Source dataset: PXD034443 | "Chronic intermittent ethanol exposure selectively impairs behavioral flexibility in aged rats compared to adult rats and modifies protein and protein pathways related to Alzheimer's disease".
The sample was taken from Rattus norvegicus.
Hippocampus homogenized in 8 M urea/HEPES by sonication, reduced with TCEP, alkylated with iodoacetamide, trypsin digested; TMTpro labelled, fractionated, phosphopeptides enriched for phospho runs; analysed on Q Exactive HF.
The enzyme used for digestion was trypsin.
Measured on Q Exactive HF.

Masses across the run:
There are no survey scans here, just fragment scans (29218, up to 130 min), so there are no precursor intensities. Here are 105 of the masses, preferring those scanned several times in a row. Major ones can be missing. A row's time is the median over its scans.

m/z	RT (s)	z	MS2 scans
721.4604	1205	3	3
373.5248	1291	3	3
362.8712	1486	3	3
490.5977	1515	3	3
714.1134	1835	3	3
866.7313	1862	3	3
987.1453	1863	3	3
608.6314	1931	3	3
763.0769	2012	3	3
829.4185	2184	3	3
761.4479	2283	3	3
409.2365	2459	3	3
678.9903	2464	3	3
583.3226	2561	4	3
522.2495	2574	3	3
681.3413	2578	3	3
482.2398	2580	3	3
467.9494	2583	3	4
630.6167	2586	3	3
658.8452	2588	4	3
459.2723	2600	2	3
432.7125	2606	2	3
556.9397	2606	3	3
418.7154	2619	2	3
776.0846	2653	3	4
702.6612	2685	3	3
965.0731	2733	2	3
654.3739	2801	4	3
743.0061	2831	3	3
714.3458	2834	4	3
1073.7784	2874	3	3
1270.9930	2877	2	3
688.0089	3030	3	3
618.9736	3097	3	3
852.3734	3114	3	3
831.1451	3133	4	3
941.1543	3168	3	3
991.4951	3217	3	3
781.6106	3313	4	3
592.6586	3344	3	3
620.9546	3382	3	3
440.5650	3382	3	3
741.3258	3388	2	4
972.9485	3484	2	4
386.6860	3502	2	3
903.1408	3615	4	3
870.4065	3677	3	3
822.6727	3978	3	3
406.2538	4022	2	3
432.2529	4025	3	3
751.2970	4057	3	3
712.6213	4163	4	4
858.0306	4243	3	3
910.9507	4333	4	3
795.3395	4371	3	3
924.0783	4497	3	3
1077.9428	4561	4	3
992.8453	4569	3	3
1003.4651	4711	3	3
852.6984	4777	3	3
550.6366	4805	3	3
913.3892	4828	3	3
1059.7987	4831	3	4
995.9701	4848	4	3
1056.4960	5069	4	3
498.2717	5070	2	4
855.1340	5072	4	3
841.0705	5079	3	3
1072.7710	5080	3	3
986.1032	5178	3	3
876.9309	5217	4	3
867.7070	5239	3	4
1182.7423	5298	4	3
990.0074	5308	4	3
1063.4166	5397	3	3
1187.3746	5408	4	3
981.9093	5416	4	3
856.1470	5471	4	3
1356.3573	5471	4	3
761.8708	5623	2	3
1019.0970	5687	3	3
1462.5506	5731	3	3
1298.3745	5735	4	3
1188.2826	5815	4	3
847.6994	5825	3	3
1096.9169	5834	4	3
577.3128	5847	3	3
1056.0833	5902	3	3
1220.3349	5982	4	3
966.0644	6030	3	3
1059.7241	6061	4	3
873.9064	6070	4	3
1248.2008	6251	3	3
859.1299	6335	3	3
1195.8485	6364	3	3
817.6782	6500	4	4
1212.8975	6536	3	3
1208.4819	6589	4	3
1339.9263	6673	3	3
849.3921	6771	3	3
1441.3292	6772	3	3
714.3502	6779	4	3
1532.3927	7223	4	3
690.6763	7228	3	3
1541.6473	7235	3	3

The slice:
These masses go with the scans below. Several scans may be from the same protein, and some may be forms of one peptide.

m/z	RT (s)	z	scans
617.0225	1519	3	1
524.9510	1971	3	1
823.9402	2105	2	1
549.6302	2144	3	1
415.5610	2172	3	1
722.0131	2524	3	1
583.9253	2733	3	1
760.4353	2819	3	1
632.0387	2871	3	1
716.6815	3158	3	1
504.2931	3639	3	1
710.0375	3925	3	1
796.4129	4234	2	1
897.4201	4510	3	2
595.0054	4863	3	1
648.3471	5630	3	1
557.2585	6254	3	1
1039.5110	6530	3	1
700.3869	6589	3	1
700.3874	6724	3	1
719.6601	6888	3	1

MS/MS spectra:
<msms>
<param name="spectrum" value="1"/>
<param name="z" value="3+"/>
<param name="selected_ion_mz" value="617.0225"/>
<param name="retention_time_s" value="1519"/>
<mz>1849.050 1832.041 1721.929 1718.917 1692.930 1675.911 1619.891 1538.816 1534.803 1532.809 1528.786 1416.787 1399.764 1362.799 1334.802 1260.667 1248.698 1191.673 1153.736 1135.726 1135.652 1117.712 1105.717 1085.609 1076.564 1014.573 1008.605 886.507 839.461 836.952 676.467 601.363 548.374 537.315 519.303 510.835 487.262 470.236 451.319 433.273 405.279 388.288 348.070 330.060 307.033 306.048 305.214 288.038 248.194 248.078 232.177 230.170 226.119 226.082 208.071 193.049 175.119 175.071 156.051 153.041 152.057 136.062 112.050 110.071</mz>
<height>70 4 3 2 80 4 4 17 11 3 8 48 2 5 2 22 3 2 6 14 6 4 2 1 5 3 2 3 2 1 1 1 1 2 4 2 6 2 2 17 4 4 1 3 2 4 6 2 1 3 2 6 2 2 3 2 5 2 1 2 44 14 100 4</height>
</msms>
Call: [+304.2071]-QPAGSGQK[+304.2071]PQSR [high]
From: Nucleolar and coiled-body phosphoprotein 1 (Nolc1, P41777)
Fragment matches: {"175.119": "y1+", "305.214": "tag ion", "405.279": "a1+", "433.273": "b1+", "470.236": "y4-NH3+", "487.262": "y4+", "601.363": "b3+", "1191.673": "y8+", "1248.698": "y9+", "1334.802": "a8+", "1362.799": "b8+", "1399.764": "y11-NH3+", "1416.787": "y11+", "1849.050": "precursor+"}

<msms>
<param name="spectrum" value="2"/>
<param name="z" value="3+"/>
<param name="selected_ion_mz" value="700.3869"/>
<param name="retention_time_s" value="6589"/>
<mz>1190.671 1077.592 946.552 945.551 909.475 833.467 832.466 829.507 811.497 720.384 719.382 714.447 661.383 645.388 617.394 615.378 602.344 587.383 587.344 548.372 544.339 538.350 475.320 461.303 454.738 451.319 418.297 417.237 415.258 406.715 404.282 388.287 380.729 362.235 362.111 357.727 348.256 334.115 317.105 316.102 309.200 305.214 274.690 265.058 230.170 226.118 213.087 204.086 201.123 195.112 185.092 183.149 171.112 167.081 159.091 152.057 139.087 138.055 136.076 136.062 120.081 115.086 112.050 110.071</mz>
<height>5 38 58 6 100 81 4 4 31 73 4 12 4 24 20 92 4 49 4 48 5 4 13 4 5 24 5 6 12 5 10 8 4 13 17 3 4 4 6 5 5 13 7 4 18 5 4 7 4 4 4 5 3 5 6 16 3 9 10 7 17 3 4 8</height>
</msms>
Call: [+304.2071]-VGSGDILMLPPS[+79.9663]PK[+304.2071] [very high]
From: ARFGEF family member 3 (Arfgef3, A0A8I5ZMK5)
Fragment matches: {"195.112": "int PP", "265.058": "int PS[+79.9663]", "274.690": "y2++", "305.214": "tag ion", "309.200": "y3-H3PO4++", "357.727": "y4-H3PO4++", "362.111": "int PPS[+79.9663]", "404.282": "b1+", "406.715": "y4++", "451.319": "y1+", "461.303": "b2+", "548.372": "y2+", "587.344": "b4-H2O+", "617.394": "y3-H3PO4+", "714.447": "y4-H3PO4+", "720.384": "b5+", "811.497": "y5-H3PO4+", "833.467": "b6+", "909.475": "y5+", "946.552": "b7+", "1077.592": "b8+", "1190.671": "b9+"}

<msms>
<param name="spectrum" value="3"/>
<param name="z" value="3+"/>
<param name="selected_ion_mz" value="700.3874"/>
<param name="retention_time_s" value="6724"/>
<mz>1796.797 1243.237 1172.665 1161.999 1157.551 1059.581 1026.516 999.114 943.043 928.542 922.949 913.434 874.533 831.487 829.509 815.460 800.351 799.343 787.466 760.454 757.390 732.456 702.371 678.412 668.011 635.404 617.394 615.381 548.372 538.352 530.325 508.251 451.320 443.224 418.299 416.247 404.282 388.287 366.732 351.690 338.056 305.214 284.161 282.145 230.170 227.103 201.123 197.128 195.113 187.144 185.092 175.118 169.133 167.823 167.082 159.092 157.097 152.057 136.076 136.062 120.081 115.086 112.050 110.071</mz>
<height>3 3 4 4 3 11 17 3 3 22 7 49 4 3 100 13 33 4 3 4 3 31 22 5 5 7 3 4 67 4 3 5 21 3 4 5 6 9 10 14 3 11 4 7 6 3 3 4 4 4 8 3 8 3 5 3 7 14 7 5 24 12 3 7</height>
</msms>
The same precursor as scan 2, but 2 min later. A modification may sit on another residue here, which would move the fragments between the two sites. The peaks in common include scan 2's b1+, y1+ and y2+.
Call: [+304.2071]-VGS[+79.9663]GDILMLPPSPK[+304.2071] [very high]
From: ARFGEF family member 3 (Arfgef3, A0A8I5ZMK5)
Fragment matches: {"157.097": "int PS-CO", "167.082": "int PS-H2O", "185.092": "int PS", "195.113": "int PP", "282.145": "int PPS", "305.214": "tag ion", "366.732": "y4++", "404.282": "b1+", "451.320": "y1+", "530.325": "b3-H3PO4+", "548.372": "y2+", "617.394": "y3-H2O+", "635.404": "y3+", "702.371": "b5-H3PO4+", "732.456": "y4+", "800.351": "b5+", "815.460": "b6-H3PO4+", "829.509": "y5+", "913.434": "b6+", "928.542": "b7-H3PO4+", "1026.516": "b7+", "1059.581": "b8-H3PO4+", "1157.551": "b8+", "1172.665": "b9-H3PO4+"}

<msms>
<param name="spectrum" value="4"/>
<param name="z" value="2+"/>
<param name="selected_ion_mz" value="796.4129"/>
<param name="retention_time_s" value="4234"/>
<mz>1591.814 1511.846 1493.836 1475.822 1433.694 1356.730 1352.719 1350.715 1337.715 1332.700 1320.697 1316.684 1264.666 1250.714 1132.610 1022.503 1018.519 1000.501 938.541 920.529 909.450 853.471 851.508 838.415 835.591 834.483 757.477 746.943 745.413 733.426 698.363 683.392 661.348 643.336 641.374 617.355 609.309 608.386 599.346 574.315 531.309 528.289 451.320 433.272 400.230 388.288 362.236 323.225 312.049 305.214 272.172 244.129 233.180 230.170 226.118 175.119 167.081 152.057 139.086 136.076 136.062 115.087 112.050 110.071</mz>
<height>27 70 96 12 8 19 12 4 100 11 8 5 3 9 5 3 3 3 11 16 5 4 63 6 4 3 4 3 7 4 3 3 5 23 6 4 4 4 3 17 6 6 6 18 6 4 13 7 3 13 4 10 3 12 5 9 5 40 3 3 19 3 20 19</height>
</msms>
Call: [+304.2071]-GPDS[+79.9663]PLLQRPQ [very high]
From: ARFGEF family member 3 (Arfgef3, A0A8I5ZMK5)
Fragment matches: {"226.118": "y2-H2O+", "244.129": "y2+", "305.214": "tag ion", "362.236": "b1+", "400.230": "y3+", "528.289": "y4+", "574.315": "b3+", "608.386": "int PLLQR", "641.374": "y5+", "643.336": "b4-H3PO4+", "834.483": "y7-NH3+", "851.508": "y7+", "853.471": "b6-H3PO4+", "920.529": "y8-H3PO4+", "1000.501": "y8-H2O+", "1132.610": "y10-H3PO4+", "1250.714": "b9-H3PO4+", "1591.814": "precursor+"}

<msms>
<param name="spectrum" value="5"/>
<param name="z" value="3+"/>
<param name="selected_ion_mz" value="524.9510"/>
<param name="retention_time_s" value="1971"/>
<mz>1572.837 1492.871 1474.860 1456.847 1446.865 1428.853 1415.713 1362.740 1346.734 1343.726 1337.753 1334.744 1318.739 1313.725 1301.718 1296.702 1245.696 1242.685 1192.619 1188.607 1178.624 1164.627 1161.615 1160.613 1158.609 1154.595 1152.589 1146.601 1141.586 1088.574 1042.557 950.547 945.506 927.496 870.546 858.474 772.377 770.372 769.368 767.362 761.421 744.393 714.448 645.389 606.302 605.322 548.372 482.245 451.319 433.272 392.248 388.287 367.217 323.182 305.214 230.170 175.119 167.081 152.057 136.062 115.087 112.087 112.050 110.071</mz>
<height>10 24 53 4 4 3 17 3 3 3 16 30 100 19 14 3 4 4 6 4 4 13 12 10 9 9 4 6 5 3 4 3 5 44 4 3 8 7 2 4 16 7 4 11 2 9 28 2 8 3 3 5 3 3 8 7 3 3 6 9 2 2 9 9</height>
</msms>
Call: [+304.2071]-GAGDRPS[+79.9663]PK[+304.2071] [very high]
From: ATPase family AAA domain-containing protein 3A (Atad3a, Q3KRE0)
Fragment matches: {"112.087": "Imm-R-NH3", "305.214": "tag ion", "433.272": "b2+", "451.319": "y1+", "548.372": "y2+", "605.322": "b4+", "606.302": "y8++", "714.448": "y4-H3PO4+", "744.393": "b5-NH3+", "761.421": "b5+", "858.474": "b6+", "870.546": "y5-H3PO4+", "927.496": "b7-H3PO4+", "1572.837": "precursor+"}

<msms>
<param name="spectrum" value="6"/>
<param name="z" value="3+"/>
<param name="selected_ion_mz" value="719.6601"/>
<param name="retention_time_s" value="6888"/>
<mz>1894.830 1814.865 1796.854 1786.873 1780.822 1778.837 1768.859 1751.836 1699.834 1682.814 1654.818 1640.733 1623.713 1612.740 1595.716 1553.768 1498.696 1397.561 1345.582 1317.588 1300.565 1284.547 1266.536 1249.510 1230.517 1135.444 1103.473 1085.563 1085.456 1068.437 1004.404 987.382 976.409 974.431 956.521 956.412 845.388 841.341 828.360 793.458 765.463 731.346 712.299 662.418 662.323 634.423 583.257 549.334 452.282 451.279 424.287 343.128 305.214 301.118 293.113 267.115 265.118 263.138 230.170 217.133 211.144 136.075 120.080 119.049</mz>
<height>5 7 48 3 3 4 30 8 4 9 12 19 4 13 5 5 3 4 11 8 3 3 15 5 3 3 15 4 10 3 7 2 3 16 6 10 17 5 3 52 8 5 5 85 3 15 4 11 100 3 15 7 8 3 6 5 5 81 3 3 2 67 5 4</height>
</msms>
Call: [+304.2071]-FPLMYEENS[+79.9663]RENPF [very high]
From: Secretogranin-2 (Scg2, P10362)
Fragment matches: {"120.080": "Imm-F", "136.075": "Imm-Y", "211.144": "int PL", "263.138": "y2+", "265.118": "int YE-CO", "293.113": "int YE", "305.214": "tag ion", "424.287": "a1+", "452.282": "b1+", "549.334": "b2+", "634.423": "a3+", "662.323": "y5+", "662.418": "b3+", "731.346": "y6-H3PO4+", "765.463": "a4+", "793.458": "b4+", "845.388": "y7-H3PO4+", "956.521": "b5+", "974.431": "y8-H3PO4+", "1085.563": "b6+", "1103.473": "y9-H3PO4+", "1266.536": "y10-H3PO4+", "1553.768": "b10-H3PO4+", "1682.814": "b11-H3PO4+", "1796.854": "b12-H3PO4+", "1894.830": "b12+"}

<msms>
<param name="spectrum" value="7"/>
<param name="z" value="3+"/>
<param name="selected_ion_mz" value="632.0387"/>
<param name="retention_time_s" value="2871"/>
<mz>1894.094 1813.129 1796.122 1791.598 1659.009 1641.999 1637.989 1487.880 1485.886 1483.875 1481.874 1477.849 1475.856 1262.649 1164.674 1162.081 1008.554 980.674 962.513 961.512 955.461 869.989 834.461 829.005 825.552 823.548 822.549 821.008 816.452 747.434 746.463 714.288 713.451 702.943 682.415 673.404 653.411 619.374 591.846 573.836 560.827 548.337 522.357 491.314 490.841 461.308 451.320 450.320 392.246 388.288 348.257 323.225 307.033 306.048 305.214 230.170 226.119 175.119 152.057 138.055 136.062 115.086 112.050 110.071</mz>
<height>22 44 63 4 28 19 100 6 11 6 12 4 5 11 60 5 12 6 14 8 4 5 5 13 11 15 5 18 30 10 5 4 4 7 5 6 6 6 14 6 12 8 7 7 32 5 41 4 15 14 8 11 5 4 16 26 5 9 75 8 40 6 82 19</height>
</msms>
Call: [+304.2071]-SVGAQS[+79.9663]PK[+304.2071]K[+304.2071] [very high]
From: Nucleolar and coiled-body phosphoprotein 1 (Nolc1, P41777)
Fragment matches: {"305.214": "tag ion", "392.246": "b1+", "451.320": "y1+", "490.841": "y3++", "491.314": "b2+", "548.337": "b3+", "619.374": "b4+", "653.411": "y7-H3PO4++", "673.404": "b8-H3PO4++", "702.943": "y8-H3PO4++", "747.434": "b5+", "816.452": "b6-H3PO4+", "980.674": "y3+", "1894.094": "precursor+"}

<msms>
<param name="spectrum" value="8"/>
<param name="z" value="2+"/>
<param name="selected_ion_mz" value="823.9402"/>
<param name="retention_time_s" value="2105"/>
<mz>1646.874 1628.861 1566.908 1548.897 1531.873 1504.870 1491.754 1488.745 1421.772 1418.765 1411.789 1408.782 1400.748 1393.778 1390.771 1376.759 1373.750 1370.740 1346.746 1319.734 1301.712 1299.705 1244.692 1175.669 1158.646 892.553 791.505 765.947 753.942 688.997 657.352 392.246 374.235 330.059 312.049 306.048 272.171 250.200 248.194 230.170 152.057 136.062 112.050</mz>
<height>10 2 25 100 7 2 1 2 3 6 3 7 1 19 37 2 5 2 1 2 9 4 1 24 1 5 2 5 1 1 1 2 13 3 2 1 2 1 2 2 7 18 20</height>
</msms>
Call: [+304.2071]-S[+79.9663]PGETSK[+304.2071]PR [high]
From: NSFL1 cofactor p47 (Nsfl1c, O35987)
Fragment matches: {"272.171": "y2+", "657.352": "b4-H3PO4+", "791.505": "y4+", "892.553": "y5+", "1158.646": "y8-NH3+", "1175.669": "y8+", "1646.874": "precursor+"}

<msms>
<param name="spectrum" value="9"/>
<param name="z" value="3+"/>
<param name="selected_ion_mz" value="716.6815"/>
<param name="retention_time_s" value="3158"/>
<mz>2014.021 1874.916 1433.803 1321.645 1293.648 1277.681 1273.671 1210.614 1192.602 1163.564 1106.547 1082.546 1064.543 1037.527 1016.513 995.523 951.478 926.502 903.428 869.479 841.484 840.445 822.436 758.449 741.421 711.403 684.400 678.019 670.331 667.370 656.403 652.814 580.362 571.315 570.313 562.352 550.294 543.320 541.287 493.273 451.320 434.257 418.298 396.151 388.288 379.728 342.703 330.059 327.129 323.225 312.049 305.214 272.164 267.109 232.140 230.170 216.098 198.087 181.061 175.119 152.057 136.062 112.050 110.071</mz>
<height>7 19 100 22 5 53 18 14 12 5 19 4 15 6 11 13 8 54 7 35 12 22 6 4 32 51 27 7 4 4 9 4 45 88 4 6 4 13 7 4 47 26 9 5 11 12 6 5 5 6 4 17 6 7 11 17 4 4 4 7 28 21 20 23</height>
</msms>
Call: [+304.2071]-EHLGQGSS[+79.9663]QEMEK[+304.2071] [moderate]; [+304.2071]-EHLGQGS[+79.9663]SQEMEK[+304.2071] [very low]
From: Secretogranin-2 (Scg2, P10362)
Fragment matches (first sequence): {"110.071": "Imm-H", "305.214": "tag ion", "342.703": "b3++", "434.257": "b1+", "451.320": "y1+", "543.320": "a2+", "562.352": "y2-H2O+", "571.315": "b2+", "580.362": "y2+", "656.403": "a3+", "670.331": "b10-H3PO4++", "684.400": "b3+", "711.403": "y3+", "741.421": "b4+", "822.436": "y4-H2O+", "840.445": "y4+", "841.484": "a5+", "869.479": "b5+", "926.502": "b6+", "951.478": "y5-NH3+", "995.523": "b7-H2O+", "1037.527": "y6-H3PO4+", "1082.546": "b8-H3PO4+", "1210.614": "b9-H3PO4+"}

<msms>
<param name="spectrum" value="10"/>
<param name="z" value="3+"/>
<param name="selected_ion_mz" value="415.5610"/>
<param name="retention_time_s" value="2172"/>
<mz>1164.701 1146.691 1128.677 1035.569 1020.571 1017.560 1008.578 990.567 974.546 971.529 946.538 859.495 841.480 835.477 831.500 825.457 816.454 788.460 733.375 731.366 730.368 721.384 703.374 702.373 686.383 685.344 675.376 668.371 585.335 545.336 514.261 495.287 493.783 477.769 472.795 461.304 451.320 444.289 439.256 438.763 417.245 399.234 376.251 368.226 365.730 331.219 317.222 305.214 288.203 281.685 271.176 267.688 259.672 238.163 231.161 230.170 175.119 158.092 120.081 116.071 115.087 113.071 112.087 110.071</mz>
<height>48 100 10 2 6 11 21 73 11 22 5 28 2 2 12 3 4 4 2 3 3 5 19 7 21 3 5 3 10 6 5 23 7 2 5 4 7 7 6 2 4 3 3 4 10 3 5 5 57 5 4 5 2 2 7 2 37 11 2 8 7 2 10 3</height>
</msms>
Call: [+304.2071]-RTVS[+79.9663]EIR [very high]
From: Phospholipid-transporting ATPase (Atp8a1, A6JDA0)
Fragment matches: {"112.087": "Imm-R-NH3", "158.092": "y1-NH3+", "175.119": "y1+", "231.161": "b1++", "271.176": "y2-NH3+", "281.685": "b2++", "288.203": "y2+", "305.214": "tag ion", "331.219": "b3++", "365.730": "b4-H3PO4++", "399.234": "y3-H2O+", "417.245": "y3+", "545.336": "b2-NH3+", "585.335": "y5-H3PO4+", "686.383": "y6-H3PO4+", "859.495": "b5-H3PO4+"}

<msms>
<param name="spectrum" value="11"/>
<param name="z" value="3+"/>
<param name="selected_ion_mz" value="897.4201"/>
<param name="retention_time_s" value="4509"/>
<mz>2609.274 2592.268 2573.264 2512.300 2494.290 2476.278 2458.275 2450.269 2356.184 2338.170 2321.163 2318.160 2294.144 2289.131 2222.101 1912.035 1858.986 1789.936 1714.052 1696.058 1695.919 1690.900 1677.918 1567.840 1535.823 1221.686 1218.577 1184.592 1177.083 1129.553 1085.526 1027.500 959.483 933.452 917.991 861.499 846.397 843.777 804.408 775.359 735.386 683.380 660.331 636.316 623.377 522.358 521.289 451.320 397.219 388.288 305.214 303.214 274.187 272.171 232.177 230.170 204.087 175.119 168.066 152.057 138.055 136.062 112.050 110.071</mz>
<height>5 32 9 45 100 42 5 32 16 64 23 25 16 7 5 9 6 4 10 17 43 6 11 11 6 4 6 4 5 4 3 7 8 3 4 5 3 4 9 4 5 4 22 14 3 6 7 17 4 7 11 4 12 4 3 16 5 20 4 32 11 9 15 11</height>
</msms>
Call: [+304.2071]-TDDVS[+79.9663]EK[+304.2071]TS[+79.9663]LADQEEVR [moderate]; [+304.2071]-TDDVS[+79.9663]EK[+304.2071]T[+79.9663]SLADQEEVR [very low]
From: Phospholipid-transporting ATPase (Atp8a1, A6JDA0)
Fragment matches (first sequence): {"175.119": "y1+", "274.187": "y2+", "305.214": "tag ion", "521.289": "b2+", "636.316": "b3+", "660.331": "y5+", "683.380": "b7-H3PO4++", "735.386": "b4+", "775.359": "y6+", "804.408": "b5-H3PO4+", "846.397": "y7+", "933.452": "b6-H3PO4+", "959.483": "y8+", "1129.553": "y10-H3PO4+", "1690.900": "y12-H3PO4+"}

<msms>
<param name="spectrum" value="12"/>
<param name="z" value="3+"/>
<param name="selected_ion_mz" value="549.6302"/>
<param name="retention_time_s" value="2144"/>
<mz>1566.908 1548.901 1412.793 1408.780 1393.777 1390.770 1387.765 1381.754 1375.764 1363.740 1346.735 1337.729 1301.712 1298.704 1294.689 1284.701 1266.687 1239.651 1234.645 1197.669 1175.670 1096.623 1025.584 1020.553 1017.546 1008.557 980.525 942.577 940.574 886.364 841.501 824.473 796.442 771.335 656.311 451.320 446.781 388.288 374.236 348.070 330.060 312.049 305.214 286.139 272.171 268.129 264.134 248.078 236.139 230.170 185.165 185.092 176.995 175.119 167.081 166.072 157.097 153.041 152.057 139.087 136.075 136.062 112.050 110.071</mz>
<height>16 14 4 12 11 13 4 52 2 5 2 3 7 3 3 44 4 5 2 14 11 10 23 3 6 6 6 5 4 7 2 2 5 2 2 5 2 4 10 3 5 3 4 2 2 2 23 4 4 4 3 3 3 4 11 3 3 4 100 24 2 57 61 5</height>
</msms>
Call: [+304.2071]-S[+79.9663]PGETSK[+304.2071]PR [high]
From: NSFL1 cofactor p47 (Nsfl1c, O35987)
Fragment matches: {"175.119": "y1+", "272.171": "y2+", "305.214": "tag ion", "446.781": "y5++", "1175.670": "y8+"}

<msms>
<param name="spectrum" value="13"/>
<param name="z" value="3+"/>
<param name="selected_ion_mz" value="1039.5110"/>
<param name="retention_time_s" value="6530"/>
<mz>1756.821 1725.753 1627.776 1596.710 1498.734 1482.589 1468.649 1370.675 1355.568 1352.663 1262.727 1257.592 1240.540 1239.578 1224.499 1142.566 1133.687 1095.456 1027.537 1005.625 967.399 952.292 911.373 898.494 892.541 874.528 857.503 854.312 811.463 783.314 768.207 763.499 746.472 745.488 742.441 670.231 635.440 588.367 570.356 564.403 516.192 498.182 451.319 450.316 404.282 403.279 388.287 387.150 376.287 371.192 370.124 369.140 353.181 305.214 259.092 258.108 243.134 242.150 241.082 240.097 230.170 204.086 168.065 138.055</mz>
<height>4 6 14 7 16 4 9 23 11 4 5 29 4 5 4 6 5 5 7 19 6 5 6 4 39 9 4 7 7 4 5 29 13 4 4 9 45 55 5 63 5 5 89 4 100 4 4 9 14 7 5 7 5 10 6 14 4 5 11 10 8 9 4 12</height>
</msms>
Call: [+304.2071]-VPSPGS[+79.9663]SEDDLQEEEQLEQAIK[+304.2071] [low]; [+304.2071]-VPSPGSS[+79.9663]EDDLQEEEQLEQAIK[+304.2071] [very low]
From: Secretogranin-2 (Scg2, P10362)
Fragment matches (first sequence): {"240.097": "int QE-H2O", "241.082": "int EE-H2O", "242.150": "int LQ", "243.134": "int LE", "258.108": "int QE", "259.092": "int EE", "305.214": "tag ion", "353.181": "int LQE-H2O", "369.140": "int QEE-H2O", "371.192": "int LQE", "376.287": "a1+", "387.150": "int QEE", "404.282": "b1+", "451.319": "y1+", "516.192": "int QEEE", "564.403": "y2+", "570.356": "b3-H2O+", "588.367": "b3+", "635.440": "y3+", "742.441": "b5+", "745.488": "y4-H2O+", "746.472": "y4-NH3+", "763.499": "y4+", "811.463": "b6-H3PO4+", "874.528": "y5-H2O+", "892.541": "y5+", "898.494": "b7-H3PO4+", "1005.625": "y6+", "1027.537": "b8-H3PO4+", "1133.687": "y7+", "1142.566": "b9-H3PO4+", "1240.540": "b9+", "1257.592": "b10-H3PO4+", "1262.727": "y8+", "1355.568": "b10+", "1370.675": "b11-H3PO4+", "1468.649": "b11+", "1498.734": "b12-H3PO4+", "1596.710": "b12+", "1627.776": "b13-H3PO4+", "1725.753": "b13+", "1756.821": "b14-H3PO4+"}

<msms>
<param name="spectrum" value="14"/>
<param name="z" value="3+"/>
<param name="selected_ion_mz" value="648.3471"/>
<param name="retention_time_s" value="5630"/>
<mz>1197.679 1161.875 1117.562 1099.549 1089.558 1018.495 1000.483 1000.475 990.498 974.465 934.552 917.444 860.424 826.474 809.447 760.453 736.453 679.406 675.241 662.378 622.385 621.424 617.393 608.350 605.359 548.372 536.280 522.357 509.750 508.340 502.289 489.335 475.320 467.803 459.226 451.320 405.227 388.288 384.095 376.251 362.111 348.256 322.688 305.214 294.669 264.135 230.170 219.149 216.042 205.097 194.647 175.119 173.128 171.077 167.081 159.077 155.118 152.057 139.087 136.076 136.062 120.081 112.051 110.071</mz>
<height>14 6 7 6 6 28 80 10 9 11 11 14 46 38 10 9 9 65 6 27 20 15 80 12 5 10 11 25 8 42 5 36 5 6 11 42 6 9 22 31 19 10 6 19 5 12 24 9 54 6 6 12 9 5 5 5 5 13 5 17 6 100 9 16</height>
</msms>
Call: [+304.2071]-ALQY[+79.9663]GTVFGNGK[+304.2071] [very high]
From: Phospholipid-transporting ATPase (Atp8a1, A6JDA0)
Fragment matches: {"120.081": "Imm-F", "136.076": "Imm-Y", "159.077": "int GT", "205.097": "int FG", "216.042": "Imm-Y(ph)", "305.214": "tag ion", "348.256": "a1+", "376.251": "b1+", "405.227": "y5-NH3++", "451.320": "y1+", "489.335": "b2+", "508.340": "y2+", "605.359": "y3-NH3+", "617.393": "b3+", "622.385": "y3+", "662.378": "y4-NH3+", "679.406": "y4+", "809.447": "y5-NH3+", "826.474": "y5+", "860.424": "b4+", "917.444": "b5+", "990.498": "a6+", "1000.483": "b6-H2O+", "1018.495": "b6+", "1099.549": "b7-H2O+", "1117.562": "b7+"}

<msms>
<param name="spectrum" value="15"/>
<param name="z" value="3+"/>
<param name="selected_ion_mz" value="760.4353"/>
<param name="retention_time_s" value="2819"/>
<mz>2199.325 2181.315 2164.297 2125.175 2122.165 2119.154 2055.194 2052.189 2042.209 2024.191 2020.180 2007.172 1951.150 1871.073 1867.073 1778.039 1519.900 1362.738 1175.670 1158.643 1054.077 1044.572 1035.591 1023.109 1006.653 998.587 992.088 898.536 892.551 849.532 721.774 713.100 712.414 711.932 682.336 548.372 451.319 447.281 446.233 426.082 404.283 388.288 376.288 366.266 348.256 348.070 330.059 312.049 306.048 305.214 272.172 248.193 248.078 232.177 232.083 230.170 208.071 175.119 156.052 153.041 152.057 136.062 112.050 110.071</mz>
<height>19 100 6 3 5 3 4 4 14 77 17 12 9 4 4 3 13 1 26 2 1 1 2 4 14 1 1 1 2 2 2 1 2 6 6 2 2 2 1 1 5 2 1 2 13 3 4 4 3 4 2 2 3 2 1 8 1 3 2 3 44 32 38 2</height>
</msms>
Relative to scan 12, the neutral mass is about 632.42 Da heavier. Shared peaks include that scan's y1+, y2+ and y8+.
Call: [+304.2071]-VTK[+304.2071]S[+79.9663]PGETSK[+304.2071]PR [moderate]
From: NSFL1 cofactor p47 (Nsfl1c, O35987), if the peptide is right
Fragment matches: {"175.119": "y1+", "272.172": "y2+", "305.214": "tag ion", "376.288": "a1+", "404.283": "b1+", "892.551": "y5+", "1006.653": "b4-H3PO4+", "1044.572": "b11-NH3++", "1158.643": "y8-NH3+", "1175.670": "y8+", "1778.039": "y11-H3PO4+"}

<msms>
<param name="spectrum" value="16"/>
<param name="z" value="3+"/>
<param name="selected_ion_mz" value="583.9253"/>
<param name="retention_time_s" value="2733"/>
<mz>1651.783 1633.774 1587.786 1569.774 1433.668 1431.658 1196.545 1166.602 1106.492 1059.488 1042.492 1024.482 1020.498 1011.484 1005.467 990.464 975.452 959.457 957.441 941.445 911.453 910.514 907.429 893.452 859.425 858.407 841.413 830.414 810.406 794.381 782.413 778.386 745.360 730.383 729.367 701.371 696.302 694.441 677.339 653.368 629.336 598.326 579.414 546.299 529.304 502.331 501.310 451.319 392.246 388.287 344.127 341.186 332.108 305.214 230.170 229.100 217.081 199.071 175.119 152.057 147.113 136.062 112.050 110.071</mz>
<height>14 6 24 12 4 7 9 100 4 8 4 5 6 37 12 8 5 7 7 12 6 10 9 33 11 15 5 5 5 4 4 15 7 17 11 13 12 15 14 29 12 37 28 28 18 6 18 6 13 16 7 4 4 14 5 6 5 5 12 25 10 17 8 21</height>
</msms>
Call: [+304.2071]-SHS[+79.9663]M[+15.9949]ETMVGSQR [very high]
From: RAP1 GTPase activating protein 2 (Rap1gap2, A0A8I6AMZ1)
Fragment matches: {"110.071": "Imm-H", "175.119": "y1+", "305.214": "tag ion", "392.246": "b1+", "501.310": "a2+", "529.304": "b2+", "546.299": "y5+", "598.326": "b3-H3PO4+", "677.339": "y6+", "696.302": "b3+", "745.360": "b4-H3PO4+", "778.386": "y7+", "907.429": "y8+", "975.452": "b6-H3PO4+", "990.464": "y9-CH4SO+", "1106.492": "b7-H3PO4+"}

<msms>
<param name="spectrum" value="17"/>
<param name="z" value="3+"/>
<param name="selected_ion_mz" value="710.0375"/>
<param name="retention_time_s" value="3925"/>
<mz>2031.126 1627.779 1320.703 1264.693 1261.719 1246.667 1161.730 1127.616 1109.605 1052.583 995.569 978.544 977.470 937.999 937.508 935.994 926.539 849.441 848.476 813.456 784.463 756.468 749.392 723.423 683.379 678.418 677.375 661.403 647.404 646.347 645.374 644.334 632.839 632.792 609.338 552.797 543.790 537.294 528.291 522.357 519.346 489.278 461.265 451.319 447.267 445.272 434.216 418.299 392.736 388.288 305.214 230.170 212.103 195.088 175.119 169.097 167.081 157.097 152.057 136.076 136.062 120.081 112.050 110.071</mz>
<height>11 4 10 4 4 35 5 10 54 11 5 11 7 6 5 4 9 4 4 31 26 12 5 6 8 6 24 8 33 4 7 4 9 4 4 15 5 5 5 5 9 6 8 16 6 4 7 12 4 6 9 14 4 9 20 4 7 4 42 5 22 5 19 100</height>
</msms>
Call: [+304.2071]-LTQHHGGS[+79.9663]LPNVSQLR [very high]
From: CREB regulated transcription coactivator 3 (Crtc3, F1LVL6)
Fragment matches: {"110.071": "Imm-H", "175.119": "y1+", "195.088": "int HG", "212.103": "int PN", "305.214": "tag ion", "392.736": "b4++", "418.299": "b1+", "461.265": "b5++", "519.346": "b2+", "552.797": "b8-H3PO4++", "609.338": "b9-H3PO4++", "647.404": "b3+", "677.375": "precursor-H3PO4+++", "756.468": "a4+", "784.463": "b4+", "813.456": "y7+", "926.539": "y8+", "978.544": "b6+", "995.569": "y9-H3PO4+", "1052.583": "y10-H3PO4+", "1109.605": "y11-H3PO4+", "1246.667": "y12-H3PO4+"}

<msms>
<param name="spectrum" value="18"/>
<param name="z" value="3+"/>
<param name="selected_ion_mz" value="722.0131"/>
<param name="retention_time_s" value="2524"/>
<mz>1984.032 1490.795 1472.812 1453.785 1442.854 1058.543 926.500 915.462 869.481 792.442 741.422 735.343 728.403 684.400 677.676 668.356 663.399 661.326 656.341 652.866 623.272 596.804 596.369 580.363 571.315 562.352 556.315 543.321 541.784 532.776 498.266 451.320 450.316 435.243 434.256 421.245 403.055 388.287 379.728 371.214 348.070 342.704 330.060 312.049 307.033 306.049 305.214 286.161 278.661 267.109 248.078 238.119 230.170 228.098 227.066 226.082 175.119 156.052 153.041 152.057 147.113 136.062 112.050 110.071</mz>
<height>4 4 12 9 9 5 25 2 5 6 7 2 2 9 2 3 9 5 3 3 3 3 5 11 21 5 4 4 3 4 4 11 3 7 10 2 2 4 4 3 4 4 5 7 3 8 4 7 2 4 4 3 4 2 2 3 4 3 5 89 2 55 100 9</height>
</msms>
Call: [+304.2071]-EHLGQGS[+79.9663]SQEM[+15.9949]EK[+304.2071] [high]; [+304.2071]-EHLGQGSS[+79.9663]QEM[+15.9949]EK[+304.2071] [very low]
From: Secretogranin-2 (Scg2, P10362)
Fragment matches (first sequence): {"110.071": "Imm-H", "286.161": "b2++", "305.214": "tag ion", "342.704": "b3++", "371.214": "b4++", "434.256": "b1+", "435.243": "b5++", "451.320": "y1+", "498.266": "b7-H3PO4++", "541.784": "b8-H3PO4++", "543.321": "a2+", "562.352": "y2-H2O+", "571.315": "b2+", "580.363": "y2+", "663.399": "y3-CH4SO+", "684.400": "b3+", "741.422": "b4+", "792.442": "y4-CH4SO+", "869.481": "b5+", "926.500": "b6+"}

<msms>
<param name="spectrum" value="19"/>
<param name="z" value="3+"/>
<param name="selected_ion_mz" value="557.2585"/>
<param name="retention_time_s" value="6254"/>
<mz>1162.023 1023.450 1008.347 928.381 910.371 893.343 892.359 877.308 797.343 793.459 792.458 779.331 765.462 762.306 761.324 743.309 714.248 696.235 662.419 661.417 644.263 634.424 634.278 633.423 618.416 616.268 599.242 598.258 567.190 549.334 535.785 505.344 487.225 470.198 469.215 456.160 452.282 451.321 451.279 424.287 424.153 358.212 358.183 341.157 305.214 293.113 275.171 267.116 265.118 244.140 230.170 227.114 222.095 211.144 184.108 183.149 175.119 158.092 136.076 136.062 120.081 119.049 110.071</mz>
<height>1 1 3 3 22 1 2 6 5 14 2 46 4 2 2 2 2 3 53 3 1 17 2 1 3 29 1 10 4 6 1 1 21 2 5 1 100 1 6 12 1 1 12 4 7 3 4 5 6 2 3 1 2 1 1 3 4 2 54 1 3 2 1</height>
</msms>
Compared with scan 6, this peptide measures about 487.20 Da lighter. The peaks in common include scan 6's b1+, b2+, b3+ and b4+. Shifted by that mass: that scan's y5+ to 175.119 (y1+ here).
Call: [+304.2071]-FPLMYEENS[+79.9663]R [very high]
From: Secretogranin-2 (Scg2, P10362)
Fragment matches: {"120.081": "Imm-F", "136.076": "Imm-Y", "158.092": "y1-NH3+", "175.119": "y1+", "183.149": "int PL-CO", "211.144": "int PL", "244.140": "y2-H3PO4+", "265.118": "int YE-CO", "293.113": "int YE", "305.214": "tag ion", "358.183": "y3-H3PO4+", "424.153": "int MYE", "424.287": "a1+", "452.282": "b1+", "456.160": "y3+", "487.225": "y4-H3PO4+", "549.334": "b2+", "567.190": "y4-H2O+", "616.268": "y5-H3PO4+", "634.424": "a3+", "662.419": "b3+", "696.235": "y5-H2O+", "714.248": "y5+", "765.462": "a4+", "779.331": "y6-H3PO4+", "793.459": "b4+", "877.308": "y6+", "910.371": "y7-H3PO4+", "1008.347": "y7+", "1023.450": "y8-H3PO4+"}

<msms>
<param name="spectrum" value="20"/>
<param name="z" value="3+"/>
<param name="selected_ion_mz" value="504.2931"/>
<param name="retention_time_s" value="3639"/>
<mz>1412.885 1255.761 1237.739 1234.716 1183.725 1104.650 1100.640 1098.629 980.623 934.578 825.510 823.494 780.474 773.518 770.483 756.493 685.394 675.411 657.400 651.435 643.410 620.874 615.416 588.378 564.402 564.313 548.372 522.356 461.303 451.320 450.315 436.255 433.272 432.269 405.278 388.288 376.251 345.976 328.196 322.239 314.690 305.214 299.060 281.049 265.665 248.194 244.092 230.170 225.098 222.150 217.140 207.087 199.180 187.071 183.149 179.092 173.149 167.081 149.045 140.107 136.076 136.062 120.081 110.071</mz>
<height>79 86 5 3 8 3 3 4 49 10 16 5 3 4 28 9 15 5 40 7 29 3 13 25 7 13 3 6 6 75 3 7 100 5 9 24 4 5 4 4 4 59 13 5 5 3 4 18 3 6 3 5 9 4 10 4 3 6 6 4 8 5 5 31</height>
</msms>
Call: [+304.2071]-QPLLS[+79.9663]HK[+304.2071] [very high]
From: Solute carrier family 22 member 23 (Slc22a23, Q9QZG1)
Fragment matches: {"110.071": "Imm-H", "305.214": "tag ion", "405.278": "a1+", "433.272": "b1+", "451.320": "y1+", "588.378": "y2+", "615.416": "a3+", "643.410": "b3+", "657.400": "y3-H3PO4+", "756.493": "b4+", "770.483": "y4-H3PO4+", "825.510": "b5-H3PO4+", "980.623": "y6-H3PO4+"}

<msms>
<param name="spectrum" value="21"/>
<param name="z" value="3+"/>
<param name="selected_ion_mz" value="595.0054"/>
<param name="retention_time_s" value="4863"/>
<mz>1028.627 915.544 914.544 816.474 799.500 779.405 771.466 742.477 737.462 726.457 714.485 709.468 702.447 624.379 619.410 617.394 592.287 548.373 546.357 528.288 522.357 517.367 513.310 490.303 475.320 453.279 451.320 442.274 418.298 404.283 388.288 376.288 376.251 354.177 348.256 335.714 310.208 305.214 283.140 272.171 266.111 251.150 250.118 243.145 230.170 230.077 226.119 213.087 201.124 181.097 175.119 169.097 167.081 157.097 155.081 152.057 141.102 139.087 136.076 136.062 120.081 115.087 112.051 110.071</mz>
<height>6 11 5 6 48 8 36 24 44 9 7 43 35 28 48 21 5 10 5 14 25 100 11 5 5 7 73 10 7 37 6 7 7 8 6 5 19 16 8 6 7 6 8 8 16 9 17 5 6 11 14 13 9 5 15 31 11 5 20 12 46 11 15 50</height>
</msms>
Call: [+304.2071]-VLPQGPST[+79.9663]PAK[+304.2071] [high]; [+304.2071]-VLPQGPS[+79.9663]TPAK[+304.2071] [very low]
From: Codanin 1 (Cdan1, A0ABK0LK58)
Fragment matches (first sequence): {"283.140": "int PQG", "305.214": "tag ion", "310.208": "y3++", "376.288": "a1+", "404.283": "b1+", "451.320": "y1+", "517.367": "b2+", "522.357": "y2+", "619.410": "y3+", "702.447": "y4-H3PO4+", "714.485": "a4+", "742.477": "b4+", "799.500": "b5+"}

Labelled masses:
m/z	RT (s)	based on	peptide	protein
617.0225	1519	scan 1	[+304.2071]-QPAGSGQK[+304.2071]PQSR	Nolc1
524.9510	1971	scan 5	[+304.2071]-GAGDRPS[+79.9663]PK[+304.2071]	Atad3a
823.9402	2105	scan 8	[+304.2071]-S[+79.9663]PGETSK[+304.2071]PR	Nsfl1c
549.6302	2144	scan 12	[+304.2071]-S[+79.9663]PGETSK[+304.2071]PR	Nsfl1c
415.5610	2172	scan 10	[+304.2071]-RTVS[+79.9663]EIR	Atp8a1
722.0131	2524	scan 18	[+304.2071]-EHLGQGS[+79.9663]SQEM[+15.9949]EK[+304.2071] (site uncertain)	Scg2
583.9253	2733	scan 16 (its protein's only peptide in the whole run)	[+304.2071]-SHS[+79.9663]M[+15.9949]ETMVGSQR	Rap1gap2 (rests on one peptide)
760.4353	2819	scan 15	[+304.2071]-VTK[+304.2071]S[+79.9663]PGETSK[+304.2071]PR (uncertain)	Nsfl1c, if the peptide is right
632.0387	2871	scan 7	[+304.2071]-SVGAQS[+79.9663]PK[+304.2071]K[+304.2071]	Nolc1
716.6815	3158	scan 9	[+304.2071]-EHLGQGSS[+79.9663]QEMEK[+304.2071] (site uncertain)	Scg2
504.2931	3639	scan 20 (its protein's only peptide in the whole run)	[+304.2071]-QPLLS[+79.9663]HK[+304.2071]	Slc22a23 (rests on one peptide)
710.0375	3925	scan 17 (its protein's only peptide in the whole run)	[+304.2071]-LTQHHGGS[+79.9663]LPNVSQLR	Crtc3 (rests on one peptide)
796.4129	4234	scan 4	[+304.2071]-GPDS[+79.9663]PLLQRPQ	Arfgef3
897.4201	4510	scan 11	[+304.2071]-TDDVS[+79.9663]EK[+304.2071]TS[+79.9663]LADQEEVR (site uncertain)	Atp8a1
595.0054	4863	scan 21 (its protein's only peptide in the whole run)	[+304.2071]-VLPQGPST[+79.9663]PAK[+304.2071] (site uncertain)	Cdan1 (rests on one peptide)
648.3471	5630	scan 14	[+304.2071]-ALQY[+79.9663]GTVFGNGK[+304.2071]	Atp8a1
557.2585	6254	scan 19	[+304.2071]-FPLMYEENS[+79.9663]R	Scg2
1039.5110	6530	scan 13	[+304.2071]-VPSPGS[+79.9663]SEDDLQEEEQLEQAIK[+304.2071] (site uncertain)	Scg2
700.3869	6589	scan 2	[+304.2071]-VGSGDILMLPPS[+79.9663]PK[+304.2071]	Arfgef3
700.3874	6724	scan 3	[+304.2071]-VGS[+79.9663]GDILMLPPSPK[+304.2071]	Arfgef3
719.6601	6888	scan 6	[+304.2071]-FPLMYEENS[+79.9663]RENPF	Scg2

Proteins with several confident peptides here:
- Scans 1 and 7: 2 peptides of Nucleolar and coiled-body phosphoprotein 1 (Nolc1, P41777). These scans cover residues 313-321 and 417-428 of its 704 residues.
- Scans 2, 3 and 4: 2 peptides of ARFGEF family member 3 (Arfgef3, A0A8I5ZMK5). These scans cover residues 1974-1987 and 2052-2062 of its 2171 residues.
- Scans 6, 9, 13, 18 and 19: 4 peptides of Secretogranin-2 (Scg2, P10362). These scans cover residues 168-181 and 529-563 of its 619 residues.
- Scans 10, 11 and 14: 3 peptides of Phospholipid-transporting ATPase (Atp8a1, A6JDA0). These scans cover residues 6-12, 21-37 and 886-897 of its 1088 residues.